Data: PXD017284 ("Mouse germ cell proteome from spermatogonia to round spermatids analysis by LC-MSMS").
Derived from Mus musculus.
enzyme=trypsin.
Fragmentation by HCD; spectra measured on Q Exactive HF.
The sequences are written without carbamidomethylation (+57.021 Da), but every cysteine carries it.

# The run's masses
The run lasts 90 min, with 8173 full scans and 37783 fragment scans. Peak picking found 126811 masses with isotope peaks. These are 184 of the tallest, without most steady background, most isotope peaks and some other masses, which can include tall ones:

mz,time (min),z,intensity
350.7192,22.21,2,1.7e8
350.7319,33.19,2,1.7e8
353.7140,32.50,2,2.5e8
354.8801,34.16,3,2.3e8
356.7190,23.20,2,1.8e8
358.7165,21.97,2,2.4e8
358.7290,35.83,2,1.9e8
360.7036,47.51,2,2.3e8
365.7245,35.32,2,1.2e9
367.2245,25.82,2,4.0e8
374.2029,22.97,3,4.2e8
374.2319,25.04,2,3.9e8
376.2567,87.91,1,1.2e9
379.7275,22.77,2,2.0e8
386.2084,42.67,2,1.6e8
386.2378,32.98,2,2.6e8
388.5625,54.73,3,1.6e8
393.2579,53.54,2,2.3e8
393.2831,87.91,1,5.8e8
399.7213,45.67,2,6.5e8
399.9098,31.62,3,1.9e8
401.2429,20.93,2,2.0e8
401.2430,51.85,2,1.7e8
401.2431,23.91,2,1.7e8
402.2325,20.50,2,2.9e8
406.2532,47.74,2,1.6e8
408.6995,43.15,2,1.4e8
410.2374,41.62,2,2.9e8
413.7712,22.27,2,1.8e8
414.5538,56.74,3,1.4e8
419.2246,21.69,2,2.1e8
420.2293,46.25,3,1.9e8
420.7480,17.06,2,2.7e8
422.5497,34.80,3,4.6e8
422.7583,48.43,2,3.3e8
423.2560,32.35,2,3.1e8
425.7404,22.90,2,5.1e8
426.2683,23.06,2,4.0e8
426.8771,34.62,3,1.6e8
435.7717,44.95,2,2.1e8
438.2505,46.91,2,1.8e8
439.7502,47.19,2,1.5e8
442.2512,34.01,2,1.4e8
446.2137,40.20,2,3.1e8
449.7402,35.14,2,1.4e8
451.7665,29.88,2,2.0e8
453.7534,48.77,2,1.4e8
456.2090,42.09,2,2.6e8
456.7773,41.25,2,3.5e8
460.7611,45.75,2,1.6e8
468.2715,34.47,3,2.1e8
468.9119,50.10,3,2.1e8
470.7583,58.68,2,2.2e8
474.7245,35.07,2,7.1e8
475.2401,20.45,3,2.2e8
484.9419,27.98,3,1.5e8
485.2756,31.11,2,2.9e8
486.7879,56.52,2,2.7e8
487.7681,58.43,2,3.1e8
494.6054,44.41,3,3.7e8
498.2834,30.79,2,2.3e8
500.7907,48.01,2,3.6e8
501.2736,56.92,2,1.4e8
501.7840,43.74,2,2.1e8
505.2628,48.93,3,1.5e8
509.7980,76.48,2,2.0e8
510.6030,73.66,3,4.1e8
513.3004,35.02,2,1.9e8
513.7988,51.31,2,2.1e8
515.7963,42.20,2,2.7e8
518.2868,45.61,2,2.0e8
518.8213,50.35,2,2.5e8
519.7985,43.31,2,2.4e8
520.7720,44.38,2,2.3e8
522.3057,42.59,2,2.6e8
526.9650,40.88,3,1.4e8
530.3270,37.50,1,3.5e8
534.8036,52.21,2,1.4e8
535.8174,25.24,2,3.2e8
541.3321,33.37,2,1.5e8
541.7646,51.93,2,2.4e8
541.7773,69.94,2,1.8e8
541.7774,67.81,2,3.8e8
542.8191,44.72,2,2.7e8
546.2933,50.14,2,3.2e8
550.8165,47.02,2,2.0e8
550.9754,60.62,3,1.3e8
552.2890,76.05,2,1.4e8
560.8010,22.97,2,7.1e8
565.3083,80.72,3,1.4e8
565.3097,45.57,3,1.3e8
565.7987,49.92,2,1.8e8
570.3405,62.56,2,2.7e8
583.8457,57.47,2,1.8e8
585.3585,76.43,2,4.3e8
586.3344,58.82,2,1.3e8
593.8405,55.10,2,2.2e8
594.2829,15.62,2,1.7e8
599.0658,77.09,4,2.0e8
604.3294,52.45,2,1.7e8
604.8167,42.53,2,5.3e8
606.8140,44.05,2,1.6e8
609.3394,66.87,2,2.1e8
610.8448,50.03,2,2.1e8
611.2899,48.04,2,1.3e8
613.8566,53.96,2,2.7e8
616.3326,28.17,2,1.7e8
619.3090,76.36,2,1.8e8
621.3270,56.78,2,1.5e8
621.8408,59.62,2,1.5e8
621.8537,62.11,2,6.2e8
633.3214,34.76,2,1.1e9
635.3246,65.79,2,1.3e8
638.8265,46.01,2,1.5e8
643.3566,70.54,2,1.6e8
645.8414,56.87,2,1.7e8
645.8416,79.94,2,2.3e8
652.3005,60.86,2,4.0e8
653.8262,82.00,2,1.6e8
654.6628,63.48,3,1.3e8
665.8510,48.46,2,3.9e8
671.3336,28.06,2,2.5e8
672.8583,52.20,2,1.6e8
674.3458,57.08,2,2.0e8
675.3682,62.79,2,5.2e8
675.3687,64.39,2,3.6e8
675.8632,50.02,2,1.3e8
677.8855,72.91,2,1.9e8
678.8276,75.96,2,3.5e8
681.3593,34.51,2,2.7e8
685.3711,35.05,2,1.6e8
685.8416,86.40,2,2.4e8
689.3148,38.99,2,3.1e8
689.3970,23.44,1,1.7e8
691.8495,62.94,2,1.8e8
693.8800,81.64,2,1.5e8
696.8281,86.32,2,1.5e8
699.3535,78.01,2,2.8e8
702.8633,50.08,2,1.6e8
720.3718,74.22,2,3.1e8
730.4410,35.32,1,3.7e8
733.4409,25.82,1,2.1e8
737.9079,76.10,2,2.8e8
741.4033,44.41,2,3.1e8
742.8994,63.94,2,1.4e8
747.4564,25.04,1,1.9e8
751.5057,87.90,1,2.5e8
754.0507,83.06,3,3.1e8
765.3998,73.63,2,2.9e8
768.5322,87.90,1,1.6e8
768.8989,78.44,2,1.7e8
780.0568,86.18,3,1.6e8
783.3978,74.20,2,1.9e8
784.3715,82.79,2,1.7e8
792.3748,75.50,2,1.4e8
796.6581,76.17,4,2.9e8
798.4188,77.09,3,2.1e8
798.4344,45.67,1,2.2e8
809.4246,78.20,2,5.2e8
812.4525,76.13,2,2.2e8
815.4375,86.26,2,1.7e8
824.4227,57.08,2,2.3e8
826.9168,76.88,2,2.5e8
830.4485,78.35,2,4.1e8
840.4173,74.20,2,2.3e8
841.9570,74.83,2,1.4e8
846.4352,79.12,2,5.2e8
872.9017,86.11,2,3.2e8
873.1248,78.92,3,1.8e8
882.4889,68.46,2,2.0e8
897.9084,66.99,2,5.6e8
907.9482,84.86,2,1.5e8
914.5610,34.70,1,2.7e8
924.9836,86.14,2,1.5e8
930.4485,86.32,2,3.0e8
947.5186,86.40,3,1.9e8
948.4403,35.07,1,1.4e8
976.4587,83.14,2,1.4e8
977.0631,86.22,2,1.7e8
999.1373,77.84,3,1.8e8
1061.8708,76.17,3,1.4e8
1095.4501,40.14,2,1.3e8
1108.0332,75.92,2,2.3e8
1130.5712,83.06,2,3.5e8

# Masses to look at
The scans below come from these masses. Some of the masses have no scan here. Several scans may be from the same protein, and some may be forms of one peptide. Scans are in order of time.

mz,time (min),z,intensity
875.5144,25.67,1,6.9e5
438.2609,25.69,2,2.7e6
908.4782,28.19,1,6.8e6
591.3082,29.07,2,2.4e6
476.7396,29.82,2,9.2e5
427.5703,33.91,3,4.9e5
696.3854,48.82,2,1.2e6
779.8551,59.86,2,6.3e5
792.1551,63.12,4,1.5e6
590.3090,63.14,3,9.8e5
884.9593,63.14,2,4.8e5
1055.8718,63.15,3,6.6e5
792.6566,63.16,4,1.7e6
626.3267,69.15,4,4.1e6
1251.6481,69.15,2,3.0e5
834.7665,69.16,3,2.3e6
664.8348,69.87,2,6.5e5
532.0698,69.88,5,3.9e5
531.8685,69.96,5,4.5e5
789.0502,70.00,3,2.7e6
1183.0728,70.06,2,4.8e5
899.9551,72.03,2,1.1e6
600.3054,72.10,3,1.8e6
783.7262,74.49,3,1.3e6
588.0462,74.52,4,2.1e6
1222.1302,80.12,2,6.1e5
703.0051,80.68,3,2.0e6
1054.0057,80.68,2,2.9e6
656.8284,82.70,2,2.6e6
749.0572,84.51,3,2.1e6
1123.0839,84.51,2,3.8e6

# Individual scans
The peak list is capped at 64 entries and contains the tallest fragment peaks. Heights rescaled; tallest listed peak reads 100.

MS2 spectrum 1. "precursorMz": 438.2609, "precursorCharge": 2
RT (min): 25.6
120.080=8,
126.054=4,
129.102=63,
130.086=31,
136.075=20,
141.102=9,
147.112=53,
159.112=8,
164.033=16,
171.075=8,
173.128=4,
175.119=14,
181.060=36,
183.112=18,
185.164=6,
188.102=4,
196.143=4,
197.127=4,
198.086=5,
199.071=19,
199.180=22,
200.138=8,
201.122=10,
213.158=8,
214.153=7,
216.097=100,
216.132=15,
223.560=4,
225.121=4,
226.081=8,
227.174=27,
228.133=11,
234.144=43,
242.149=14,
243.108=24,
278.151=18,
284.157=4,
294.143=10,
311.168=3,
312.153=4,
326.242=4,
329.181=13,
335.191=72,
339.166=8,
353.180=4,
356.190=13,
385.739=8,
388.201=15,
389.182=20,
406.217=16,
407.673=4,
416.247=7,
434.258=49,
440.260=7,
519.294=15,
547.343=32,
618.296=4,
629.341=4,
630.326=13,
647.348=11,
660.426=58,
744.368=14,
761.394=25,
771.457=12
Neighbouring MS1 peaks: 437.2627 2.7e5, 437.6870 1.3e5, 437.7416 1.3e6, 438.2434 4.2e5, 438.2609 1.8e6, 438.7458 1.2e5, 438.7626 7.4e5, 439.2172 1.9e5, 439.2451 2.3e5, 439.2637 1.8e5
What each peak is:
- y1, 147.112
- y2, 234.144
- y3, 335.191
- y4, 434.258
- y5, 547.343
- y6, 660.426
- b2, 216.097
- b3, 329.181
- y1-H2O, 129.102
- y1-NH3, 130.086
- y2-H2O, 216.132
- y4-H2O, 416.247
- y7-NH3, 771.457
- y7-H2O²⁺, 385.739
- b2-H2O, 198.086
- b2-NH3, 199.071
- b3-H2O, 311.168
- b3-NH3, 312.153
- a2, 188.102
- int(VT-CO), 173.128
- int(VT-H2O), 183.112
- int(IV-CO), 185.164
- int(LI-CO), 199.180
- int(VT), 201.122
- int(IV), 213.158
- int(QL-CO), 214.153
- int(LI), 227.174
- int(QL), 242.149
- int(LIV), 326.242
Interpretation: SQLIVTSK
Confidence in the match: firm, 99%
Also possible: none found
Probably co-isolated: INQIQMK, 2+, precursor 437.74. Ions: b2 228.133, y2 278.151, b3 356.190, y4 519.294, y5 647.348, y6 761.394

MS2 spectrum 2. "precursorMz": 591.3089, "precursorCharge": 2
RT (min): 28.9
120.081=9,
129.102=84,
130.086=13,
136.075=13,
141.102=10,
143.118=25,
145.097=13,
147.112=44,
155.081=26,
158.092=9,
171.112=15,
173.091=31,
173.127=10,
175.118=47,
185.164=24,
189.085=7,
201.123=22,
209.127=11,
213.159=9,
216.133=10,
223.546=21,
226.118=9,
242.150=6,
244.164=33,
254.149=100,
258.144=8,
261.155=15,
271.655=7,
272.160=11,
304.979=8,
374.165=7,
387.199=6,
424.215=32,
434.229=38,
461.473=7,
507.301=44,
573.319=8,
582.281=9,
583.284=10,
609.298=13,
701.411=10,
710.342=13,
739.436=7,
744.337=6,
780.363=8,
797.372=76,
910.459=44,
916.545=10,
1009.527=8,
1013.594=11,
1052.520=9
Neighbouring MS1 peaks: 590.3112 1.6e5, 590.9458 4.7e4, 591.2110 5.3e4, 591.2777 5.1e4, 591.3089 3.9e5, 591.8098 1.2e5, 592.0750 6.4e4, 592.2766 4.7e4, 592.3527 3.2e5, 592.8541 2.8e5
What each peak is:
- y1, 147.112
- y2, 261.155
- y3, 424.215
- y5, 609.298
- y6, 710.342
- y7, 797.372
- y8, 910.459
- y9, 1009.527
- b2, 173.091
- b3, 272.160
- b6, 573.319
- y1-H2O, 129.102
- y1-NH3, 130.086
- b2-H2O, 155.081
- b3-H2O, 254.149
- a2, 145.097
- a3, 244.164
- int(TV-CO), 173.127
- int(VL-CO), 185.164
- int(ST), 189.085
- int(TV), 201.123
- int(VL), 213.159
- int(STGQ), 374.165
- Y immonium, 136.075
Interpretation: ATVLSTGQYNK
Confidence in the match: firm, 99%
Also possible: none found

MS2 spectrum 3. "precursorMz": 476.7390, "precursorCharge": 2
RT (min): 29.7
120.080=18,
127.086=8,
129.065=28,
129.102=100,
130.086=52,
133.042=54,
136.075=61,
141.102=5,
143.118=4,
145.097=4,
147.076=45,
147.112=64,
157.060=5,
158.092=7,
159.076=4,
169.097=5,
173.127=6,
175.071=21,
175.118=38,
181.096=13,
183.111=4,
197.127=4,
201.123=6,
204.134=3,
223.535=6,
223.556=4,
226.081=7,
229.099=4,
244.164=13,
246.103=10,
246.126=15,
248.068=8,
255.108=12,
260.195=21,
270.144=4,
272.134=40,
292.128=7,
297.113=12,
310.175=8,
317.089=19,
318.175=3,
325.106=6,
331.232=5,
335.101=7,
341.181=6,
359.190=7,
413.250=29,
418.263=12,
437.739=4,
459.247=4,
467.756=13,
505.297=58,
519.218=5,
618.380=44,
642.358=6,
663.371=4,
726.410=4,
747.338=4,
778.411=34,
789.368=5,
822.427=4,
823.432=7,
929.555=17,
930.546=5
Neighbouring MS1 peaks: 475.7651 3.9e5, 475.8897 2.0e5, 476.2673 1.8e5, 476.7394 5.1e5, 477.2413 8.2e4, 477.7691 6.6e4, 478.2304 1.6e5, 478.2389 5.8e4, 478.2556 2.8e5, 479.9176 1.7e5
What each peak is:
- y1, 147.112
- y2, 260.195
- y3, 331.232
- y4, 418.263
- y5, 505.297
- y6, 618.380
- y7, 778.411
- b2, 175.071
- b3, 335.101
- y1-H2O, 129.102
- y1-NH3, 130.086
- y4-NH3²⁺, 201.123
- b2-H2O, 157.060
- b3-H2O, 317.089
- a2, 147.076
- int(LSSA), 359.190
- C(cam) immonium, 133.042
Interpretation: SSCLSSALK
Confidence in the match: firm, 99%
Also possible: none found

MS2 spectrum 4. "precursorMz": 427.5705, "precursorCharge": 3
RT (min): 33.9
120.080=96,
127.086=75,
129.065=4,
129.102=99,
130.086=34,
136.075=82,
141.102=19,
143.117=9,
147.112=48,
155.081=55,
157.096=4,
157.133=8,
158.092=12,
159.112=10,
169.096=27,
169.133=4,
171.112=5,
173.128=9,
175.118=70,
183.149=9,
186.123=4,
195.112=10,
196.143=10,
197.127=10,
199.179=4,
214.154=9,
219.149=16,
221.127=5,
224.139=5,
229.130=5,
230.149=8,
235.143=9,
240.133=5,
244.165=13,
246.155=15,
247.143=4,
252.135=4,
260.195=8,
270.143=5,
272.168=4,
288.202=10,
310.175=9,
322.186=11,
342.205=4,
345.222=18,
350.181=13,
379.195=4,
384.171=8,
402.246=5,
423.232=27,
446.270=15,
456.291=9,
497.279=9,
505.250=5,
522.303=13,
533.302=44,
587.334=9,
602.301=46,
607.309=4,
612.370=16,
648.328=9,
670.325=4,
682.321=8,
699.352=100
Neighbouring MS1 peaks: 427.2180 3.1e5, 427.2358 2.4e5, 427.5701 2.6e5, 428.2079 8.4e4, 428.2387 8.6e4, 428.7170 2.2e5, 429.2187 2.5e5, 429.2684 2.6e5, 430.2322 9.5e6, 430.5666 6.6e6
What each peak is:
- y1, 175.118
- y2, 246.155
- y3, 345.222
- y4, 446.270
- y5, 533.302
- b2, 230.149
- b6, 648.328
- y1-NH3, 158.092
- y2-NH3, 229.130
- F immonium, 120.080
Interpretation: TKFVDGVSTVAR picked at isotope +1
Confidence in the match: good, 90%
Also possible: none found

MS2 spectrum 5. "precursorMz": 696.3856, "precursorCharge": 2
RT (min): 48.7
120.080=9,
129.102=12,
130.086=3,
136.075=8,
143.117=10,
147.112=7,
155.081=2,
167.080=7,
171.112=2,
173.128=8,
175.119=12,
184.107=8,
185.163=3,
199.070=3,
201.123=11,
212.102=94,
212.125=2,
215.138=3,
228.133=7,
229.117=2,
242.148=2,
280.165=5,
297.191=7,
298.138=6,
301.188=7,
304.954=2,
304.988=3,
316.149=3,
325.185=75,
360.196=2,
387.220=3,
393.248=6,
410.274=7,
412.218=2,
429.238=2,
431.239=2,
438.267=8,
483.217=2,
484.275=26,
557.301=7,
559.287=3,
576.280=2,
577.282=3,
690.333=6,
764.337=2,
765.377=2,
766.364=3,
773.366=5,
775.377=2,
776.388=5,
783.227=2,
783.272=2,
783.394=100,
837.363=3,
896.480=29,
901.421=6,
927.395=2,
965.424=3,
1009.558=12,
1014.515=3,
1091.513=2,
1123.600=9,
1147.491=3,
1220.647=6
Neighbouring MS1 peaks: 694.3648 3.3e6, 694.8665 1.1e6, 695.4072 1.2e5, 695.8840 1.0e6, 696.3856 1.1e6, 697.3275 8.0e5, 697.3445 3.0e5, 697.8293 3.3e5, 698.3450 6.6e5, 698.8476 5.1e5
What each peak is:
- y1, 147.112
- y3, 301.188
- y4, 429.238
- y5, 557.301
- y7, 783.394
- y8, 896.480
- y9, 1009.558
- y10, 1123.600
- y11, 1220.647
- b2, 171.112
- y1-H2O, 129.102
- y1-NH3, 130.086
- y4-NH3, 412.218
- y7-H2O, 765.377
- y7-NH3, 766.364
- a2, 143.117
- int(PNI), 325.185
- int(PNIL), 438.267
- int(PEQQ), 483.217
Interpretation: AVPNILPEQQGPK picked at isotope +1
Confidence in the match: firm, 99%
Also possible: none found

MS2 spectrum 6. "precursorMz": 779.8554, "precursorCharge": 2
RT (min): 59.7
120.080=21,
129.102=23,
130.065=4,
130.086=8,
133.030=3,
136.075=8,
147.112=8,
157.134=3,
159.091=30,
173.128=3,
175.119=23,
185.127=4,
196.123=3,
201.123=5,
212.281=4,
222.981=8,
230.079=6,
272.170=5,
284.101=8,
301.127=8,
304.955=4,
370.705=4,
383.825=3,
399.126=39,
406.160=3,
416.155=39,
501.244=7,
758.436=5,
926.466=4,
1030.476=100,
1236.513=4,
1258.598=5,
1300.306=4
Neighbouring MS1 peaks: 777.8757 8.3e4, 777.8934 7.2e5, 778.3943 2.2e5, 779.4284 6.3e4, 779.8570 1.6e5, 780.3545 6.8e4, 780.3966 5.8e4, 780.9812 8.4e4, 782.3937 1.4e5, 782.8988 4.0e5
What each peak is:
- y1, 175.119
- y2, 272.170
- y10, 1030.476
- y12, 1258.598
- b2, 301.127
- b3, 416.155
- b2-NH3, 284.101
- b3-NH3, 399.126
- W immonium, 159.091
Interpretation: WNDIPSAGSPMMPR
Confidence in the match: good, 90%
Also possible: none found

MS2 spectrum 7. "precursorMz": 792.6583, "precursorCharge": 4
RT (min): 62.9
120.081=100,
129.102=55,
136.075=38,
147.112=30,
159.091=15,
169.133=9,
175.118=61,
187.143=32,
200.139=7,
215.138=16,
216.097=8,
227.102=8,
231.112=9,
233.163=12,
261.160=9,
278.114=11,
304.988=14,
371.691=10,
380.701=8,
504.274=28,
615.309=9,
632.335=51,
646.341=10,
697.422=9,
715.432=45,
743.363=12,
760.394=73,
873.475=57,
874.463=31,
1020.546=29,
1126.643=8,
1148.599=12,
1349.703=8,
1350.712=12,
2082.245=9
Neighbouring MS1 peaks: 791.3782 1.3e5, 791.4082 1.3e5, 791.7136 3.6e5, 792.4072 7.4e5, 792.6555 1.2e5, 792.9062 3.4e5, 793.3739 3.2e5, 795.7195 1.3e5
What each peak is:
- y1, 175.118
- y4, 504.274
- y5, 632.335
- y6, 760.394
- y6²⁺, 380.701
- y7, 873.475
- y8, 1020.546
- y9, 1148.599
- b7, 715.432
- b11, 1126.643
- y5-NH3, 615.309
- y6-NH3, 743.363
- y6-H2O²⁺, 371.691
- b7-H2O, 697.422
- int(IT-CO), 187.143
- int(IT), 215.138
- int(SQ), 216.097
- int(FL-CO), 233.163
- int(FL), 261.160
- F immonium, 120.081
Interpretation: KLVSSTVPSNITPHEDPSQQFLQQSLER picked at isotope +2
Confidence in the match: good, 90%
Also possible: none found

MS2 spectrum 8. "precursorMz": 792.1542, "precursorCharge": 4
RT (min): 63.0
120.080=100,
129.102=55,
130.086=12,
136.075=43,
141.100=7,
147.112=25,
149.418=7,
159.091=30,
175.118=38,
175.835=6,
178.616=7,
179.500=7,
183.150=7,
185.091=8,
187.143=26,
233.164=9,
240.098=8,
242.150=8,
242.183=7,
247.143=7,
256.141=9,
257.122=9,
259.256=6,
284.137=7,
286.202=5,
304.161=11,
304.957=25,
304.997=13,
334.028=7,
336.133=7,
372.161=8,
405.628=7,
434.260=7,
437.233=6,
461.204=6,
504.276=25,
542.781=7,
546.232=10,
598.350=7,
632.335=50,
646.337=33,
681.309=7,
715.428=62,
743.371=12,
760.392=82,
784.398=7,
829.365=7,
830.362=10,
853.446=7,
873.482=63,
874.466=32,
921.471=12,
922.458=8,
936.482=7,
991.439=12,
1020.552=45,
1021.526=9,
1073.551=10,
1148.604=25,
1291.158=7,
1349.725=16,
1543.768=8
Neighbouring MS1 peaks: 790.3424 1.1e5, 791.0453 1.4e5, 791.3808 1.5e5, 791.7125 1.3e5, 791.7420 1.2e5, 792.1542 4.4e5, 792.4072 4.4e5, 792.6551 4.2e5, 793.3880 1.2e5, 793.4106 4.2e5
What each peak is:
- y1, 175.118
- y2, 304.161
- y4, 504.276
- y5, 632.335
- y6, 760.392
- y7, 873.482
- y8, 1020.552
- y9, 1148.604
- b2, 242.183
- b7, 715.428
- b16²⁺, 853.446
- b20²⁺, 1073.551
- y6-NH3, 743.371
- b6-H2O, 598.350
- b18-H2O²⁺, 936.482
- int(PS), 185.091
- int(LQ), 242.150
- int(QQ), 257.122
- F immonium, 120.080
Interpretation: KLVSSTVPSNITPHEDPSQQFLQQSLER
Confidence in the match: good, 90%
Also possible: none found

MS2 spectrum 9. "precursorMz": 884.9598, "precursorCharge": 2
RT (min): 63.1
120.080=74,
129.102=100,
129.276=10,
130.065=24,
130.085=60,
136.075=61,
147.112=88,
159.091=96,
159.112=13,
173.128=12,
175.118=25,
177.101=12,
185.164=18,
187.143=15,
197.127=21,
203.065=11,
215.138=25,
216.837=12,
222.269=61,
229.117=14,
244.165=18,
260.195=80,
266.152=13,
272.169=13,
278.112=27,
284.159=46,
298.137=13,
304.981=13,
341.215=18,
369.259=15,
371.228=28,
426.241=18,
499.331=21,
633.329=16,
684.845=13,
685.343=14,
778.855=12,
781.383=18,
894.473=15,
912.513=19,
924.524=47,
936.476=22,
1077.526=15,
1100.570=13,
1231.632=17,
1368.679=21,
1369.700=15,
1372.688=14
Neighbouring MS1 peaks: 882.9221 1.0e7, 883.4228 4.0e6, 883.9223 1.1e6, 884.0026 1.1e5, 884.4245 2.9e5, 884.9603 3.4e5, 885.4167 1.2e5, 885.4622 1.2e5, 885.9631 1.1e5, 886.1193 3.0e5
What each peak is:
- y1, 147.112
- y2, 260.195
- y10, 1231.632
- y11, 1368.679
- y11²⁺, 684.845
- b2, 215.138
- b7, 781.383
- b8, 894.473
- y1-H2O, 129.102
- y1-NH3, 130.085
- y3-H2O, 371.228
- b2-H2O, 197.127
- b3-H2O, 284.159
- b10-H2O, 1077.526
- a2, 187.143
- int(VE), 229.117
- W immonium, 159.091
- y11²⁺ iso1, 685.343
Interpretation: LTSVHENLNSWVELK
Confidence in the match: firm, 99%
Also possible: none found

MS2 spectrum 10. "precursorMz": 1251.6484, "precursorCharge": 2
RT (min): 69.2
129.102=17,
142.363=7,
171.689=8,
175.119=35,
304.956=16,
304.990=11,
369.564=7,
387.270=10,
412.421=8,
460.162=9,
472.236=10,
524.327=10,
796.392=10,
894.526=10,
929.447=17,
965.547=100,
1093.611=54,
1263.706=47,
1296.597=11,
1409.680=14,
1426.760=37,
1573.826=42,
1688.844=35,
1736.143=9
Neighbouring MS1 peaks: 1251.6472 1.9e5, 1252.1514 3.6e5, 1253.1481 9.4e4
What each peak is:
- y1, 175.119
- y3, 387.270
- y4, 524.327
- y9, 965.547
- y10, 1093.611
- y12, 1263.706
- y13, 1426.760
- y14, 1573.826
- y15, 1688.844
- b4, 472.236
- b8, 929.447
- b11, 1296.597
- b12, 1409.680
- int(DDQT), 460.162
Interpretation: LKDDQTLDFYGIQPGSTVHVLR
Confidence in the match: firm, 98%
Also possible: none found

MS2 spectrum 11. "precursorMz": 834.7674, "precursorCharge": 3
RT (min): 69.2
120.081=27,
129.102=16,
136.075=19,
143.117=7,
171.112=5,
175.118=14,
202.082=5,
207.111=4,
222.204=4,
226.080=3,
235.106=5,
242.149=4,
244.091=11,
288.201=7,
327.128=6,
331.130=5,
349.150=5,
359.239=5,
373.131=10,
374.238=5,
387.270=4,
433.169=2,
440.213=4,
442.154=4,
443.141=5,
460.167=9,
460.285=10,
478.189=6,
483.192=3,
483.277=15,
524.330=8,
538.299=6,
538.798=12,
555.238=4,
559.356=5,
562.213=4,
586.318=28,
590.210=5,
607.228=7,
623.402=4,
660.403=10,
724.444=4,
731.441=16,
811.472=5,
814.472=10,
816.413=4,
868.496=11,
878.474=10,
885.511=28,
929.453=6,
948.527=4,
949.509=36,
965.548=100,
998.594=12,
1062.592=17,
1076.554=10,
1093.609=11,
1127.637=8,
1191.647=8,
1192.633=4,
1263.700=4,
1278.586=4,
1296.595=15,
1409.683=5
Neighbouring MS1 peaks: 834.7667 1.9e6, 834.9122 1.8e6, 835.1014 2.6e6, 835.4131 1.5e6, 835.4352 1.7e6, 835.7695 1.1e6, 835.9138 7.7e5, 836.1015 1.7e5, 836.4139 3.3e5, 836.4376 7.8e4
Same neutral mass as scan 10, at another charge and at about the same time. Shared peaks include that scan's b11, b12, y1, y3, y4, y9, y10 and y12.
What each peak is:
- y1, 175.118
- y2, 288.201
- y3, 387.270
- y4, 524.330
- y5, 623.402
- y6, 724.444
- y7, 811.472
- y8, 868.496
- y9, 965.548
- y9²⁺, 483.277
- y10, 1093.609
- y12, 1263.700
- b8, 929.453
- b11, 1296.595
- b12, 1409.683
- y9-NH3, 948.527
- y10-H2O²⁺, 538.299
- y10-NH3²⁺, 538.798
- b11-H2O, 1278.586
- int(GI-CO), 143.117
- int(GI), 171.112
- int(IQ), 242.149
- int(DQ), 244.091
- int(DDQT), 460.167
- F immonium, 120.081
- Y immonium, 136.075
Interpretation: LKDDQTLDFYGIQPGSTVHVLR
Confidence in the match: firm, 99%
Also possible: none found
Probably co-isolated: FSNEEIAM[Oxidation]ATVTALR, 2+, precursor 834.91. Ions: b2 235.106, b3 349.150, y3 359.239, y4 460.285, b4 478.189, y5 559.356, b5 607.228, y6 660.403, y7 731.441, y8 878.474, y9 949.509, y10 1062.592

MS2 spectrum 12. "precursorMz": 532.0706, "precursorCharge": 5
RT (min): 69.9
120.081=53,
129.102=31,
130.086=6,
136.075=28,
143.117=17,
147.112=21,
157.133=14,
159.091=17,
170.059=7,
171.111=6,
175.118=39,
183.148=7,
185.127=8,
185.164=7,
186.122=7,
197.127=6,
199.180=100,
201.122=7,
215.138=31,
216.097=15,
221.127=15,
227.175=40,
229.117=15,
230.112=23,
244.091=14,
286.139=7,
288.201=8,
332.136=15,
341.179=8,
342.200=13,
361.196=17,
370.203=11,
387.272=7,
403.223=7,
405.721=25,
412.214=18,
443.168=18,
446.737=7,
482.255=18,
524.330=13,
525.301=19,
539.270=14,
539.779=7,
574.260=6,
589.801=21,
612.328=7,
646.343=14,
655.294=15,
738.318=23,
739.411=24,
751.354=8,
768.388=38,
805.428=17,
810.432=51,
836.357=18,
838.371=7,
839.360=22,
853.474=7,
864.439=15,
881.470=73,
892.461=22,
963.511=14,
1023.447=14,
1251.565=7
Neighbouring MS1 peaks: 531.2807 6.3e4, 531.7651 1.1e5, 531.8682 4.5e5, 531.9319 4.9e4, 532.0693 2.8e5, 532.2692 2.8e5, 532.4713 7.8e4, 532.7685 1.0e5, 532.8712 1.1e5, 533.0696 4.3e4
What each peak is:
- y1, 175.118
- y2, 288.201
- y3, 387.272
- y4, 524.330
- y7, 805.428
- y7²⁺, 403.223
- y8, 892.461
- y8²⁺, 446.737
- y9, 963.511
- y9²⁺, 482.255
- y10²⁺, 539.270
- y11²⁺, 589.801
- y12²⁺, 646.343
- b7, 738.318
- b10, 1023.447
- b12, 1251.565
- int(ASG), 216.097
- int(GLD), 286.139
- int(VEI), 342.200
Interpretation: SPHIDMGLDGVEIITNASGSHHVLR picked at isotope +1
Confidence in the match: firm, 99%
Also possible: none found

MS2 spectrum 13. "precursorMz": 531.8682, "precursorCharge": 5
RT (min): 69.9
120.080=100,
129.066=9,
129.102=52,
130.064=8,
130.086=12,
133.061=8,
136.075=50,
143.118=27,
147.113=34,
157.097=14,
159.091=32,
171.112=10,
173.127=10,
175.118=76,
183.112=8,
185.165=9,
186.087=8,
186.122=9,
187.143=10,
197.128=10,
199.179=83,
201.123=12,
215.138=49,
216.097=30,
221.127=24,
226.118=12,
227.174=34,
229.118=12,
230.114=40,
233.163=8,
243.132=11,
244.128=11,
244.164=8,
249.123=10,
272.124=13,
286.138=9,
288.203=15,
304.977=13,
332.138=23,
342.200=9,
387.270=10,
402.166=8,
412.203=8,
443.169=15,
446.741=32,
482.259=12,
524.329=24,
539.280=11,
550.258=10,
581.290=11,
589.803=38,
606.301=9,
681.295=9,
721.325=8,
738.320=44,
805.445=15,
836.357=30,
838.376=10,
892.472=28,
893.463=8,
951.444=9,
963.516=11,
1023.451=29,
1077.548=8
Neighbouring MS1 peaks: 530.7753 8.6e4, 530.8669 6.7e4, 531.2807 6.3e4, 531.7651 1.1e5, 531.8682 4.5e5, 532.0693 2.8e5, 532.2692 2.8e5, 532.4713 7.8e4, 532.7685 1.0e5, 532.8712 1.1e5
What each peak is:
- y1, 175.118
- y2, 288.203
- y3, 387.270
- y4, 524.329
- y7, 805.445
- y8, 892.472
- y8²⁺, 446.741
- y9, 963.516
- y9²⁺, 482.259
- y10, 1077.548
- y10²⁺, 539.280
- y11²⁺, 589.803
- b5, 550.258
- b6, 681.295
- b7, 738.320
- b10, 1023.451
- y11-NH3²⁺, 581.290
- a2, 157.097
- int(ASG), 216.097
- int(DGV), 272.124
- int(GLD), 286.138
- int(VEI), 342.200
Interpretation: SPHIDMGLDGVEIITNASGSHHVLR
Confidence in the match: firm, 99%
Also possible: none found

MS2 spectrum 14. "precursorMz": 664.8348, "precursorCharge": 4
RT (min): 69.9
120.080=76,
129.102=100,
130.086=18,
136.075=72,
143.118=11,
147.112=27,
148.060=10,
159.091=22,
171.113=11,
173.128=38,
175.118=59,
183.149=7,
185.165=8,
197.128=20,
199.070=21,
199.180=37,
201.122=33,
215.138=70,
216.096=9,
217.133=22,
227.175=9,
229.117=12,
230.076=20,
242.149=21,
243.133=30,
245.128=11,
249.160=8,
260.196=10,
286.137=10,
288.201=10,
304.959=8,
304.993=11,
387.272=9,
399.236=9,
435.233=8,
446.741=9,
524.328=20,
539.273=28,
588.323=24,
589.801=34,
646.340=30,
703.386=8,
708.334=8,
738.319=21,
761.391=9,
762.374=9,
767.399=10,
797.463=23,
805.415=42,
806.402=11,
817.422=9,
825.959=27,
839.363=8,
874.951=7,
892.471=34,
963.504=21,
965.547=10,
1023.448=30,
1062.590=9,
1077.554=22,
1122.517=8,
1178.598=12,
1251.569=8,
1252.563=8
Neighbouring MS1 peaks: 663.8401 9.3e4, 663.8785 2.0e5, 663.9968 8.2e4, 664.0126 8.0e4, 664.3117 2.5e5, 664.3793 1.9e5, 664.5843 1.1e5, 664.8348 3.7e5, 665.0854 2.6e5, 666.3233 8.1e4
What each peak is:
- y1, 175.118
- y2, 288.201
- y3, 387.272
- y4, 524.328
- y8, 892.471
- y8²⁺, 446.741
- y9, 963.504
- y10, 1077.554
- y10²⁺, 539.273
- y11, 1178.598
- y11²⁺, 589.801
- y12²⁺, 646.340
- y14²⁺, 767.399
- b4, 435.233
- b7, 738.319
- b10, 1023.448
- b11, 1122.517
- b12, 1251.569
- int(ASG), 216.096
- int(GLD), 286.137
- b12 iso1, 1252.563
Interpretation: SPHIDMGLDGVEIITNASGSHHVLR picked at isotope +1
Confidence in the match: firm, 99%
Also possible: none found

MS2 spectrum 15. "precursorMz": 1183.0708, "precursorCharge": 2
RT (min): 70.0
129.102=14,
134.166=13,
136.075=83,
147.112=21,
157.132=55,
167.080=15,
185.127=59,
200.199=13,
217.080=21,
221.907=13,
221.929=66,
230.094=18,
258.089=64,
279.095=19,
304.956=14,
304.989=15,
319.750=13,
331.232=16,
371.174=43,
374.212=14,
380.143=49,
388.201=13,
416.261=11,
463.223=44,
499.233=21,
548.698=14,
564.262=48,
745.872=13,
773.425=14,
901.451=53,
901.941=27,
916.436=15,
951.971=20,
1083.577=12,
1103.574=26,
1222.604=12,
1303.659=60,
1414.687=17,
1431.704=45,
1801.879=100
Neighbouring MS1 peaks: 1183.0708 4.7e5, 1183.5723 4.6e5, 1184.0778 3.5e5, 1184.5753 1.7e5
What each peak is:
- y1, 147.112
- y3, 331.232
- y6, 773.425
- y9, 1103.574
- y11, 1303.659
- y12, 1431.704
- y15, 1801.879
- y15²⁺, 901.451
- y16²⁺, 951.971
- b2, 185.127
- b5, 564.262
- y1-H2O, 129.102
- y12-NH3, 1414.687
- a2, 157.132
- int(DT), 217.080
- int(PC-CO), 230.094
- int(PC), 258.089
- int(YD), 279.095
- int(PCI), 371.174
- int(YDT), 380.143
- int(PCIQ), 499.233
- Y immonium, 136.075
Interpretation: AIYDTPCIQAESDKWQQALK
Confidence in the match: good, 90%
Also possible: none found

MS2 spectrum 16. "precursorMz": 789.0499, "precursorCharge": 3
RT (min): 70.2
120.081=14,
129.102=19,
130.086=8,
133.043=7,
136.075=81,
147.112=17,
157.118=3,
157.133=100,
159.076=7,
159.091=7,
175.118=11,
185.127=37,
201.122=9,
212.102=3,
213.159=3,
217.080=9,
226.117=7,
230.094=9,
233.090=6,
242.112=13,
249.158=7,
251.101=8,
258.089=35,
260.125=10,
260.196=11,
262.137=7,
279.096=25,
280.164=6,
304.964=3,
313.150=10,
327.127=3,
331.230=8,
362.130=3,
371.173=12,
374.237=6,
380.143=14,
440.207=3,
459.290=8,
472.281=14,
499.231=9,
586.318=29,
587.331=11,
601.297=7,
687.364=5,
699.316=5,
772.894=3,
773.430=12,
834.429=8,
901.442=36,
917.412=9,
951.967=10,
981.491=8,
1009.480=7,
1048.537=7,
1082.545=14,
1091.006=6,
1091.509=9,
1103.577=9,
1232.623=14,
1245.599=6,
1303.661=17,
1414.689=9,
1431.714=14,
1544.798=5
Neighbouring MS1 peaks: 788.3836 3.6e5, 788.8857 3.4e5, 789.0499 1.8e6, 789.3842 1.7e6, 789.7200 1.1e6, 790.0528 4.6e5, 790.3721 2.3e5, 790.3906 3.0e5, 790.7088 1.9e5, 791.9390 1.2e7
Same neutral mass as scan 15, at another charge and at about the same time. Recurring here: scan 15's y1, y3, y6, y9, y11, y12, y15²⁺ and y16²⁺.
What each peak is:
- y1, 147.112
- y2, 260.196
- y3, 331.230
- y4, 459.290
- y6, 773.430
- y9, 1103.577
- y10, 1232.623
- y11, 1303.661
- y12, 1431.714
- y13, 1544.798
- y13²⁺, 772.894
- y15²⁺, 901.442
- y16²⁺, 951.967
- y17²⁺, 1009.480
- y18²⁺, 1091.006
- b2, 185.127
- y1-H2O, 129.102
- y1-NH3, 130.086
- y12-NH3, 1414.689
- a2, 157.133
- int(DT), 217.080
- int(PC-CO), 230.094
- int(YD-CO), 251.101
- int(PC), 258.089
- int(YD), 279.096
- int(YDT-H2O), 362.130
- int(PCI), 371.173
- int(YDT), 380.143
- int(PCIQ), 499.231
- C(cam) immonium, 133.043
- Y immonium, 136.075
- W immonium, 159.091
- y18²⁺ iso1, 1091.509
Interpretation: AIYDTPCIQAESDKWQQALK
Confidence in the match: firm, 99%
Also possible: none found

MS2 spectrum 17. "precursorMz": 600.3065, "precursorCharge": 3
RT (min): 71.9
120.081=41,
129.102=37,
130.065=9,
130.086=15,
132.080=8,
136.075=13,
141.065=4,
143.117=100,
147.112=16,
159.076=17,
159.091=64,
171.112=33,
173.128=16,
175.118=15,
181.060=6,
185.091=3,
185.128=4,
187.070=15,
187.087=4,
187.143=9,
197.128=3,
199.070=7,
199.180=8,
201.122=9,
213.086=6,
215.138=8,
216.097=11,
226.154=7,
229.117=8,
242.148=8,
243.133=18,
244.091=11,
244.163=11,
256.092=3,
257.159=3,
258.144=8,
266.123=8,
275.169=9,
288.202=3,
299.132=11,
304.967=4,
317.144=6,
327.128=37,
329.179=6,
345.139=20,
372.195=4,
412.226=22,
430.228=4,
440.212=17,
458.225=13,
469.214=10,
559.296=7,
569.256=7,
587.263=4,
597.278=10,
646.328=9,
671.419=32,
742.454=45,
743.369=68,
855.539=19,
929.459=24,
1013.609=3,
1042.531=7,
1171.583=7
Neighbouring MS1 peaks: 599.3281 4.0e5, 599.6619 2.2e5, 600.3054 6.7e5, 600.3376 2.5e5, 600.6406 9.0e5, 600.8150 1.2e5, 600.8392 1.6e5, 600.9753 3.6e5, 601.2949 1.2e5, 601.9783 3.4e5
What each peak is:
- y1, 147.112
- y2, 275.169
- y3, 412.226
- y4, 559.296
- y5, 646.328
- y6²⁺, 372.195
- y7, 929.459
- y8, 1042.531
- y9, 1171.583
- b2, 171.112
- y1-H2O, 129.102
- y1-NH3, 130.086
- y2-H2O, 257.159
- y2-NH3, 258.144
- a2, 143.117
- int(PS), 185.091
- int(AL), 185.128
- int(VE-CO), 201.122
- int(LE-CO), 215.138
- int(SGA), 216.097
- int(VE), 229.117
- int(GAL), 242.148
- int(LE), 243.133
- int(HQ), 266.123
- int(SGAL), 329.179
- int(ESGA), 345.139
- int(PSFH), 469.214
- int(PSFHQ), 597.278
- F immonium, 120.081
- W immonium, 159.091
Interpretation: AVESGALELWPSFHQK
Confidence in the match: firm, 98%
Also possible: none found

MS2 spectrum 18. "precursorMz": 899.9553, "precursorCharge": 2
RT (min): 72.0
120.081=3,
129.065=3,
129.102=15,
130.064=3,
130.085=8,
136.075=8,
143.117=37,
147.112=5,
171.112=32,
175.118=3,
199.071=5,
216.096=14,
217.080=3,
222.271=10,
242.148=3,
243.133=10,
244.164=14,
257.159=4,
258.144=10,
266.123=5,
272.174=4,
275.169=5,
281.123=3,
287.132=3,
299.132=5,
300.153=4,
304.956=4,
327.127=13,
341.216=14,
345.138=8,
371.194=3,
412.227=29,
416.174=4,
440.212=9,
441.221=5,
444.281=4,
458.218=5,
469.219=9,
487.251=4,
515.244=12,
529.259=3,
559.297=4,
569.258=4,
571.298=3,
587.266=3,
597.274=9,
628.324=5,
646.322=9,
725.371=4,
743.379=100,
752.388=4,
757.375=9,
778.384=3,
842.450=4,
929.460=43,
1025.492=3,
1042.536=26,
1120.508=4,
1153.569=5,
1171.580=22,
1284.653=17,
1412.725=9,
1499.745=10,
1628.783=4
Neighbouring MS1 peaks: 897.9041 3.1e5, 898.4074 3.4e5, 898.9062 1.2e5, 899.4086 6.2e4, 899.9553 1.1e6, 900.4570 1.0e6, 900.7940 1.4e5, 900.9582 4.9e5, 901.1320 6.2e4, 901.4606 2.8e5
Same neutral mass as scan 17, at another charge and at about the same time. The peaks in common include scan 17's y1, y2, y3, y4, y5, y7, y8 and y9.
What each peak is:
- y1, 147.112
- y2, 275.169
- y3, 412.227
- y4, 559.297
- y5, 646.322
- y6, 743.379
- y7, 929.460
- y8, 1042.536
- y9, 1171.580
- y10, 1284.653
- y12, 1412.725
- y13, 1499.745
- y14, 1628.783
- b2, 171.112
- b3, 300.153
- b6, 515.244
- b7, 628.324
- b8, 757.375
- b11, 1153.569
- y1-H2O, 129.102
- y1-NH3, 130.085
- y2-H2O, 257.159
- y2-NH3, 258.144
- y6-H2O, 725.371
- y8-NH3, 1025.492
- a2, 143.117
- a6, 487.251
- int(GA), 129.065
- int(ES-H2O), 199.071
- int(SGA), 216.096
- int(ES), 217.080
- int(GAL), 242.148
- int(LE), 243.133
- int(HQ), 266.123
- int(ESGA), 345.138
- int(PSFH), 469.219
- int(PSFHQ), 597.274
- F immonium, 120.081
Interpretation: AVESGALELWPSFHQK
Confidence in the match: firm, 99%
Also possible: none found

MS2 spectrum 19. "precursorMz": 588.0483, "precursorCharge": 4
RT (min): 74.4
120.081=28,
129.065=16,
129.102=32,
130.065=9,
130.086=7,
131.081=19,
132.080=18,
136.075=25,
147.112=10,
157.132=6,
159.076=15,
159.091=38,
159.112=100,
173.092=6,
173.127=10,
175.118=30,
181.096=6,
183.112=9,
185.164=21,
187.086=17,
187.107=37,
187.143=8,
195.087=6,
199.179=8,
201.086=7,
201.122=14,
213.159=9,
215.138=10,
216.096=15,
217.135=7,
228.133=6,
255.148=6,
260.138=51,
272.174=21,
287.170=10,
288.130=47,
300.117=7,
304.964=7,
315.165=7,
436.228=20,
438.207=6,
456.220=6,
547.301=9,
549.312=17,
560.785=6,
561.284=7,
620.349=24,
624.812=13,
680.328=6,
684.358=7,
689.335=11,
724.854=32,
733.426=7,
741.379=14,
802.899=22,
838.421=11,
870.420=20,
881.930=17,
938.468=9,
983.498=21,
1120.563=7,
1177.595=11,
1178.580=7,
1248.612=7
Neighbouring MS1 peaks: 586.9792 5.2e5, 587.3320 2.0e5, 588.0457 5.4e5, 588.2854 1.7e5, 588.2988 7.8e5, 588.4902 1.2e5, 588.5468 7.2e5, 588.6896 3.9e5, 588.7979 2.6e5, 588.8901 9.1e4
What each peak is:
- y1, 175.118
- y4, 547.301
- y5, 684.358
- y6, 741.379
- y7, 870.420
- y8, 983.498
- y9, 1120.563
- y9²⁺, 560.785
- y11, 1248.612
- y11²⁺, 624.812
- y12²⁺, 689.335
- y13²⁺, 724.854
- y15²⁺, 802.899
- y16²⁺, 838.421
- y17²⁺, 881.930
- y18²⁺, 938.468
- b2, 187.107
- y12-H2O²⁺, 680.328
- b4-H2O, 456.220
- a2, 159.112
- int(AG), 129.065
- int(SA-CO), 131.081
- int(SA), 159.076
- int(AE-CO), 173.092
- int(VT-CO), 173.127
- int(VT-H2O), 183.112
- int(LV-CO), 185.164
- int(GH), 195.087
- int(AE), 201.086
- int(VT), 201.122
- int(LV), 213.159
- int(SAG), 216.096
- int(AGV), 228.133
- int(SAGV), 315.165
- W immonium, 159.091
- y9²⁺ iso1, 561.284
Interpretation: SVTWISAGVAEAGHLEGHCLVR
Confidence in the match: firm, 99%
Also possible: none found

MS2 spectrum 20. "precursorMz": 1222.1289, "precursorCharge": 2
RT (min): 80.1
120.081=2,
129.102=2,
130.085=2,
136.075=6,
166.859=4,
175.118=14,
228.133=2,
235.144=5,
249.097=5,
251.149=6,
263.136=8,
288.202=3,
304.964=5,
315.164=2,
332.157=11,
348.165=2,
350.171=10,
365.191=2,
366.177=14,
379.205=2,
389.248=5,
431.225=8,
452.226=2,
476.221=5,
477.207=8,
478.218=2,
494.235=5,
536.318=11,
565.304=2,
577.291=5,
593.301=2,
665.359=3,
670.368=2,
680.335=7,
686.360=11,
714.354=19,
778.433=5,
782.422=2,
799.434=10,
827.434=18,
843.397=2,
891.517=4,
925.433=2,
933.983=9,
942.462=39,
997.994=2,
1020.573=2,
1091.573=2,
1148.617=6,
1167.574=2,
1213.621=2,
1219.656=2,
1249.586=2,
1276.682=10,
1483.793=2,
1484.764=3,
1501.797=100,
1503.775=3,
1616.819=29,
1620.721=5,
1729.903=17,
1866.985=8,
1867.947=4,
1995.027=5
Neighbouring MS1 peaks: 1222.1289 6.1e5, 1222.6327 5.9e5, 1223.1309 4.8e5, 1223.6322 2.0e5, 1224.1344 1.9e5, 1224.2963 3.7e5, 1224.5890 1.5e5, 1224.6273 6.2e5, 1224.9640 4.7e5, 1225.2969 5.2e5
What each peak is:
- y1, 175.118
- y2, 288.202
- y3, 389.248
- y4, 536.318
- y5, 665.359
- y6, 778.433
- y7, 891.517
- y8, 1020.573
- y9, 1148.617
- y10, 1219.656
- y11, 1276.682
- y13, 1501.797
- y14, 1616.819
- y15, 1729.903
- y16, 1866.985
- y16²⁺, 933.983
- y17, 1995.027
- y17²⁺, 997.994
- b2, 263.136
- b3, 350.171
- b5, 577.291
- b6, 714.354
- b7, 827.434
- b8, 942.462
- b10, 1167.574
- y13-H2O, 1483.793
- y13-NH3, 1484.764
- b3-H2O, 332.157
- b4-H2O, 431.225
- b8-NH3, 925.433
- a2, 235.144
- a6, 686.360
- precursor-NH3²⁺, 1213.621
- int(VQ), 228.133
- int(HL), 251.149
- int(SVQ), 315.164
- int(VQH), 365.191
- int(HLD), 366.177
- int(QHL), 379.205
- int(SVQH), 452.226
- int(QHLD), 494.235
- F immonium, 120.081
- Y immonium, 136.075
Interpretation: VYSVQHLDPQGAQELLEFTIR
Confidence in the match: firm, 99%
Also possible: none found

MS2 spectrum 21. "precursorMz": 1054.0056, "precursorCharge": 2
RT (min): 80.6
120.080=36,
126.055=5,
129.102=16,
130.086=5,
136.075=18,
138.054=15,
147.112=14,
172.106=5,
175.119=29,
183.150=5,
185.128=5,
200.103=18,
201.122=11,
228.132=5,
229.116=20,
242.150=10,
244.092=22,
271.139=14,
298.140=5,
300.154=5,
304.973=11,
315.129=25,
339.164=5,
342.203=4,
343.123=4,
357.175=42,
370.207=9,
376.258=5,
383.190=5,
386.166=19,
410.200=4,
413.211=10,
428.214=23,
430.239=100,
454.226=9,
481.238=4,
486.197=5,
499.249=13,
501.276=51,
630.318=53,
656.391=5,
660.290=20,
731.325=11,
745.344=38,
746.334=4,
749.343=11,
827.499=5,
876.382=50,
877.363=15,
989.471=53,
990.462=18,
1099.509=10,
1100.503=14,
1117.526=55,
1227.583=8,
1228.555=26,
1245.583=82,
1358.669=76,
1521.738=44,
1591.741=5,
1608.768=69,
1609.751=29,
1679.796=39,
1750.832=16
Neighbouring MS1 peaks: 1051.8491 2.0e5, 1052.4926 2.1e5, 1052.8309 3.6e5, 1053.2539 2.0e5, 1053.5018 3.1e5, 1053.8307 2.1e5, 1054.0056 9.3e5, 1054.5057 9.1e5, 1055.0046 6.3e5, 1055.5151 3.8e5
What each peak is:
- y1, 175.119
- y4, 430.239
- y5, 501.276
- y6, 630.318
- y7, 745.344
- y8, 876.382
- y9, 989.471
- y10, 1117.526
- y11, 1245.583
- y12, 1358.669
- y13, 1521.738
- y14, 1608.768
- y15, 1679.796
- y16, 1750.832
- b2, 229.116
- b3, 357.175
- b4, 428.214
- b5, 499.249
- b7, 749.343
- y4-NH3, 413.211
- y10-H2O, 1099.509
- y10-NH3, 1100.503
- y11-H2O, 1227.583
- y11-NH3, 1228.555
- y14-NH3, 1591.741
- b3-H2O, 339.164
- b4-H2O, 410.200
- b5-H2O, 481.238
- b7-H2O, 731.325
- a2, 201.122
- int(QA-CO), 172.106
- int(QA), 200.103
- int(LQ), 242.150
- int(DQ), 244.092
- int(QAA), 271.139
- int(EAP), 298.140
- int(DQA), 315.129
- int(LQQ), 370.207
- int(DQAA), 386.166
- Y immonium, 136.075
Interpretation: LDQAASYLQQLMDEAPSAR
Confidence in the match: firm, 99%
Also possible: none found

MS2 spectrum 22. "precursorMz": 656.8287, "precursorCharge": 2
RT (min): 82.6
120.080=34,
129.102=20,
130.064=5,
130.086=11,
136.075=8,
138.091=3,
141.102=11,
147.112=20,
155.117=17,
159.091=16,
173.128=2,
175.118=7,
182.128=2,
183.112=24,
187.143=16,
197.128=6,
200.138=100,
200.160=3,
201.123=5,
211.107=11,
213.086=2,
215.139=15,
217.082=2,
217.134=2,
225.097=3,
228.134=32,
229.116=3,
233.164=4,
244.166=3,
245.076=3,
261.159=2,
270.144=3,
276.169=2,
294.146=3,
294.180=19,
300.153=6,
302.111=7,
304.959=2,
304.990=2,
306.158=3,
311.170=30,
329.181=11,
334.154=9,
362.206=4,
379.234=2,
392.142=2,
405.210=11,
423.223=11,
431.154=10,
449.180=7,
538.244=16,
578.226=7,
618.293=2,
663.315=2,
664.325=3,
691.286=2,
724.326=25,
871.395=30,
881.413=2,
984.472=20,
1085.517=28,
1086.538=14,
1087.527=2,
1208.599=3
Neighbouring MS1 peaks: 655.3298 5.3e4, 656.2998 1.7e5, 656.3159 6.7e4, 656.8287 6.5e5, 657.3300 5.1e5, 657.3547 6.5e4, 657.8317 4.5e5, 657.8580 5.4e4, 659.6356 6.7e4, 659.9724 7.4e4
What each peak is:
- y1, 147.112
- y2, 294.180
- y3, 423.223
- y4, 538.244
- y5, 724.326
- y6, 871.395
- y7, 984.472
- y8, 1085.517
- b2, 228.134
- b3, 329.181
- y1-H2O, 129.102
- y1-NH3, 130.086
- y2-H2O, 276.169
- y3-H2O, 405.210
- b2-NH3, 211.107
- b3-H2O, 311.170
- a2, 200.138
- int(LT-CO), 187.143
- int(LT-H2O), 197.128
- int(LT), 215.139
- int(DE-CO), 217.082
- int(LF-CO), 233.164
- int(DE), 245.076
- int(LF), 261.159
- int(WD), 302.111
- int(FW-CO), 306.158
- int(FW), 334.154
- int(TLF), 362.206
- int(DEF), 392.142
- int(WDE), 431.154
- int(FWD), 449.180
- F immonium, 120.080
- W immonium, 159.091
Interpretation: NLTLFWDEFK
Confidence in the match: firm, 99%
Also possible: none found

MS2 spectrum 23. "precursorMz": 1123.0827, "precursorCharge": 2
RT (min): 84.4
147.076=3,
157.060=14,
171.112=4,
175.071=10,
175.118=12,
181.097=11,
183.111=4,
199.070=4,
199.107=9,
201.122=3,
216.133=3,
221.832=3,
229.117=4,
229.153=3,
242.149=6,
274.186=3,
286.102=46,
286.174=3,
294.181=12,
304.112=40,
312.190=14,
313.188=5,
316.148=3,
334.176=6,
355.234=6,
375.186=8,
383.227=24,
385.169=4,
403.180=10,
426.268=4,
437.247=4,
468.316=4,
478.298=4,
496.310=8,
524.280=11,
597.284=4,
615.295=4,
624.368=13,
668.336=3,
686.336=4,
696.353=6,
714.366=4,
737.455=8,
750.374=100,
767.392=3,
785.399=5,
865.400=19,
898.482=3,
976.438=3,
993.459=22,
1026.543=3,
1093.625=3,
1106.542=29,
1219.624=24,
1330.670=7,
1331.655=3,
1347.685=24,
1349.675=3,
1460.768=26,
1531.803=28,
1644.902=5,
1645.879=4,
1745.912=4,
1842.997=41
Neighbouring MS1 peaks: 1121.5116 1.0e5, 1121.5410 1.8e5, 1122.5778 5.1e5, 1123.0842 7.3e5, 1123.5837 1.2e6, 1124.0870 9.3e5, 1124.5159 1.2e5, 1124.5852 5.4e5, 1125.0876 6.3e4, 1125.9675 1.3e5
What each peak is:
- y1, 175.118
- y2, 274.186
- y3, 437.247
- y4, 524.280
- y6, 750.374
- y7, 865.400
- y8, 993.459
- y9, 1106.542
- y10, 1219.624
- y11, 1347.685
- y12, 1460.768
- y13, 1531.803
- y16, 1842.997
- b2, 175.071
- b3, 304.112
- b4, 403.180
- b7, 714.366
- b8, 785.399
- b9, 898.482
- b10, 1026.543
- y8-NH3, 976.438
- b2-H2O, 157.060
- b3-H2O, 286.102
- b4-H2O, 385.169
- b7-H2O, 696.353
- b8-H2O, 767.392
- a2, 147.076
- a4, 375.186
- int(PT-CO), 171.112
- int(PT-H2O), 181.097
- int(PT), 199.107
- int(EV-CO), 201.122
- int(EV), 229.117
- int(LQ), 242.149
- int(TLA), 286.174
- int(PTL-H2O), 294.181
- int(PTL), 312.190
- int(ALQ), 313.188
- int(SEV), 316.148
- int(LQL), 355.234
- int(PTLA), 383.227
- int(LALQ), 426.268
- int(LQLL), 468.316
- int(PTLAL), 496.310
- int(PTLALQ), 624.368
Interpretation: SSEVPTLALQLLQDPESYVR
Confidence in the match: firm, 99%
Also possible: none found

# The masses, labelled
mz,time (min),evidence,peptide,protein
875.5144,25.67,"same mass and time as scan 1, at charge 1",SQLIVTSK,Morc1
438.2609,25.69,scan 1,SQLIVTSK,Morc1
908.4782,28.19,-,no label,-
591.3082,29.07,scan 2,ATVLSTGQYNK,Znf518a
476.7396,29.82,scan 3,SSCLSSALK,Morc1
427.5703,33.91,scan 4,TKFVDGVSTVAR picked at isotope +1,-
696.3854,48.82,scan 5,AVPNILPEQQGPK picked at isotope +1,Znf518a
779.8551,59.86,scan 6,WNDIPSAGSPMMPR,Znf518a
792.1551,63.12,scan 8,KLVSSTVPSNITPHEDPSQQFLQQSLER,Ints4
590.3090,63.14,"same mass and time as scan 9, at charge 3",LTSVHENLNSWVELK,Mycbp2
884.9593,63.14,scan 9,LTSVHENLNSWVELK,Mycbp2
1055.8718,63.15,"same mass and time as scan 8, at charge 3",KLVSSTVPSNITPHEDPSQQFLQQSLER,Ints4
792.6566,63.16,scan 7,KLVSSTVPSNITPHEDPSQQFLQQSLER picked at isotope +2,Ints4
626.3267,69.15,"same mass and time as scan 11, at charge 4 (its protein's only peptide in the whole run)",LKDDQTLDFYGIQPGSTVHVLR,Ubl7 (rests on one peptide)
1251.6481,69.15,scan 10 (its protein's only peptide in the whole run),LKDDQTLDFYGIQPGSTVHVLR,Ubl7 (rests on one peptide)
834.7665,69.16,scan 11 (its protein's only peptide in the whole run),LKDDQTLDFYGIQPGSTVHVLR,Ubl7 (rests on one peptide)
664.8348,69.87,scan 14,SPHIDMGLDGVEIITNASGSHHVLR picked at isotope +1,Nadsyn1
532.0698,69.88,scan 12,SPHIDMGLDGVEIITNASGSHHVLR picked at isotope +1,Nadsyn1
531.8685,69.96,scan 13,SPHIDMGLDGVEIITNASGSHHVLR,Nadsyn1
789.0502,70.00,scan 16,AIYDTPCIQAESDKWQQALK,Psmd12
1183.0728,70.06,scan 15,AIYDTPCIQAESDKWQQALK,Psmd12
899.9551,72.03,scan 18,AVESGALELWPSFHQK,Vars2
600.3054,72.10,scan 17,AVESGALELWPSFHQK,Vars2
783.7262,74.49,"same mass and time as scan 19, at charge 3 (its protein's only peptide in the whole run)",SVTWISAGVAEAGHLEGHCLVR,Fbxo22 (rests on one peptide)
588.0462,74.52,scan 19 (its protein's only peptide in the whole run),SVTWISAGVAEAGHLEGHCLVR,Fbxo22 (rests on one peptide)
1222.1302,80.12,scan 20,VYSVQHLDPQGAQELLEFTIR,Ints4
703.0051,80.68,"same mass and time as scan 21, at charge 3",LDQAASYLQQLMDEAPSAR,Vars2
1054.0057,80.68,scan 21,LDQAASYLQQLMDEAPSAR,Vars2
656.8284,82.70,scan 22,NLTLFWDEFK,Morc1
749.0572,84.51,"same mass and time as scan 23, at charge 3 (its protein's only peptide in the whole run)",SSEVPTLALQLLQDPESYVR,Brat1 (rests on one peptide)
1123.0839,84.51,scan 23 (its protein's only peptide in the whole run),SSEVPTLALQLLQDPESYVR,Brat1 (rests on one peptide)

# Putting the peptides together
- Scans 1, 3 and 22: 3 peptides of MORC family CW-type zinc finger protein 1 (Morc1, Q9WVL5). These scans cover residues 446-455, 569-576 and 582-590 of its 950 residues.
- Scans 2, 5 and 6: 3 peptides of Zinc finger protein 518A (Znf518a, B2RRF6). These scans cover residues 392-402, 746-759 and 1058-1070 of its 1478 residues.
- Scans 7, 8 and 20: 2 peptides of Integrator complex subunit 4 (Ints4, Q8CIM8). These scans cover residues 594-642 of its 964 residues.
- Scans 17, 18 and 21: 2 peptides of Valine--tRNA ligase, mitochondrial (Vars2, Q3U2A8). These scans cover residues 494-509 and 1040-1058 of its 1060 residues.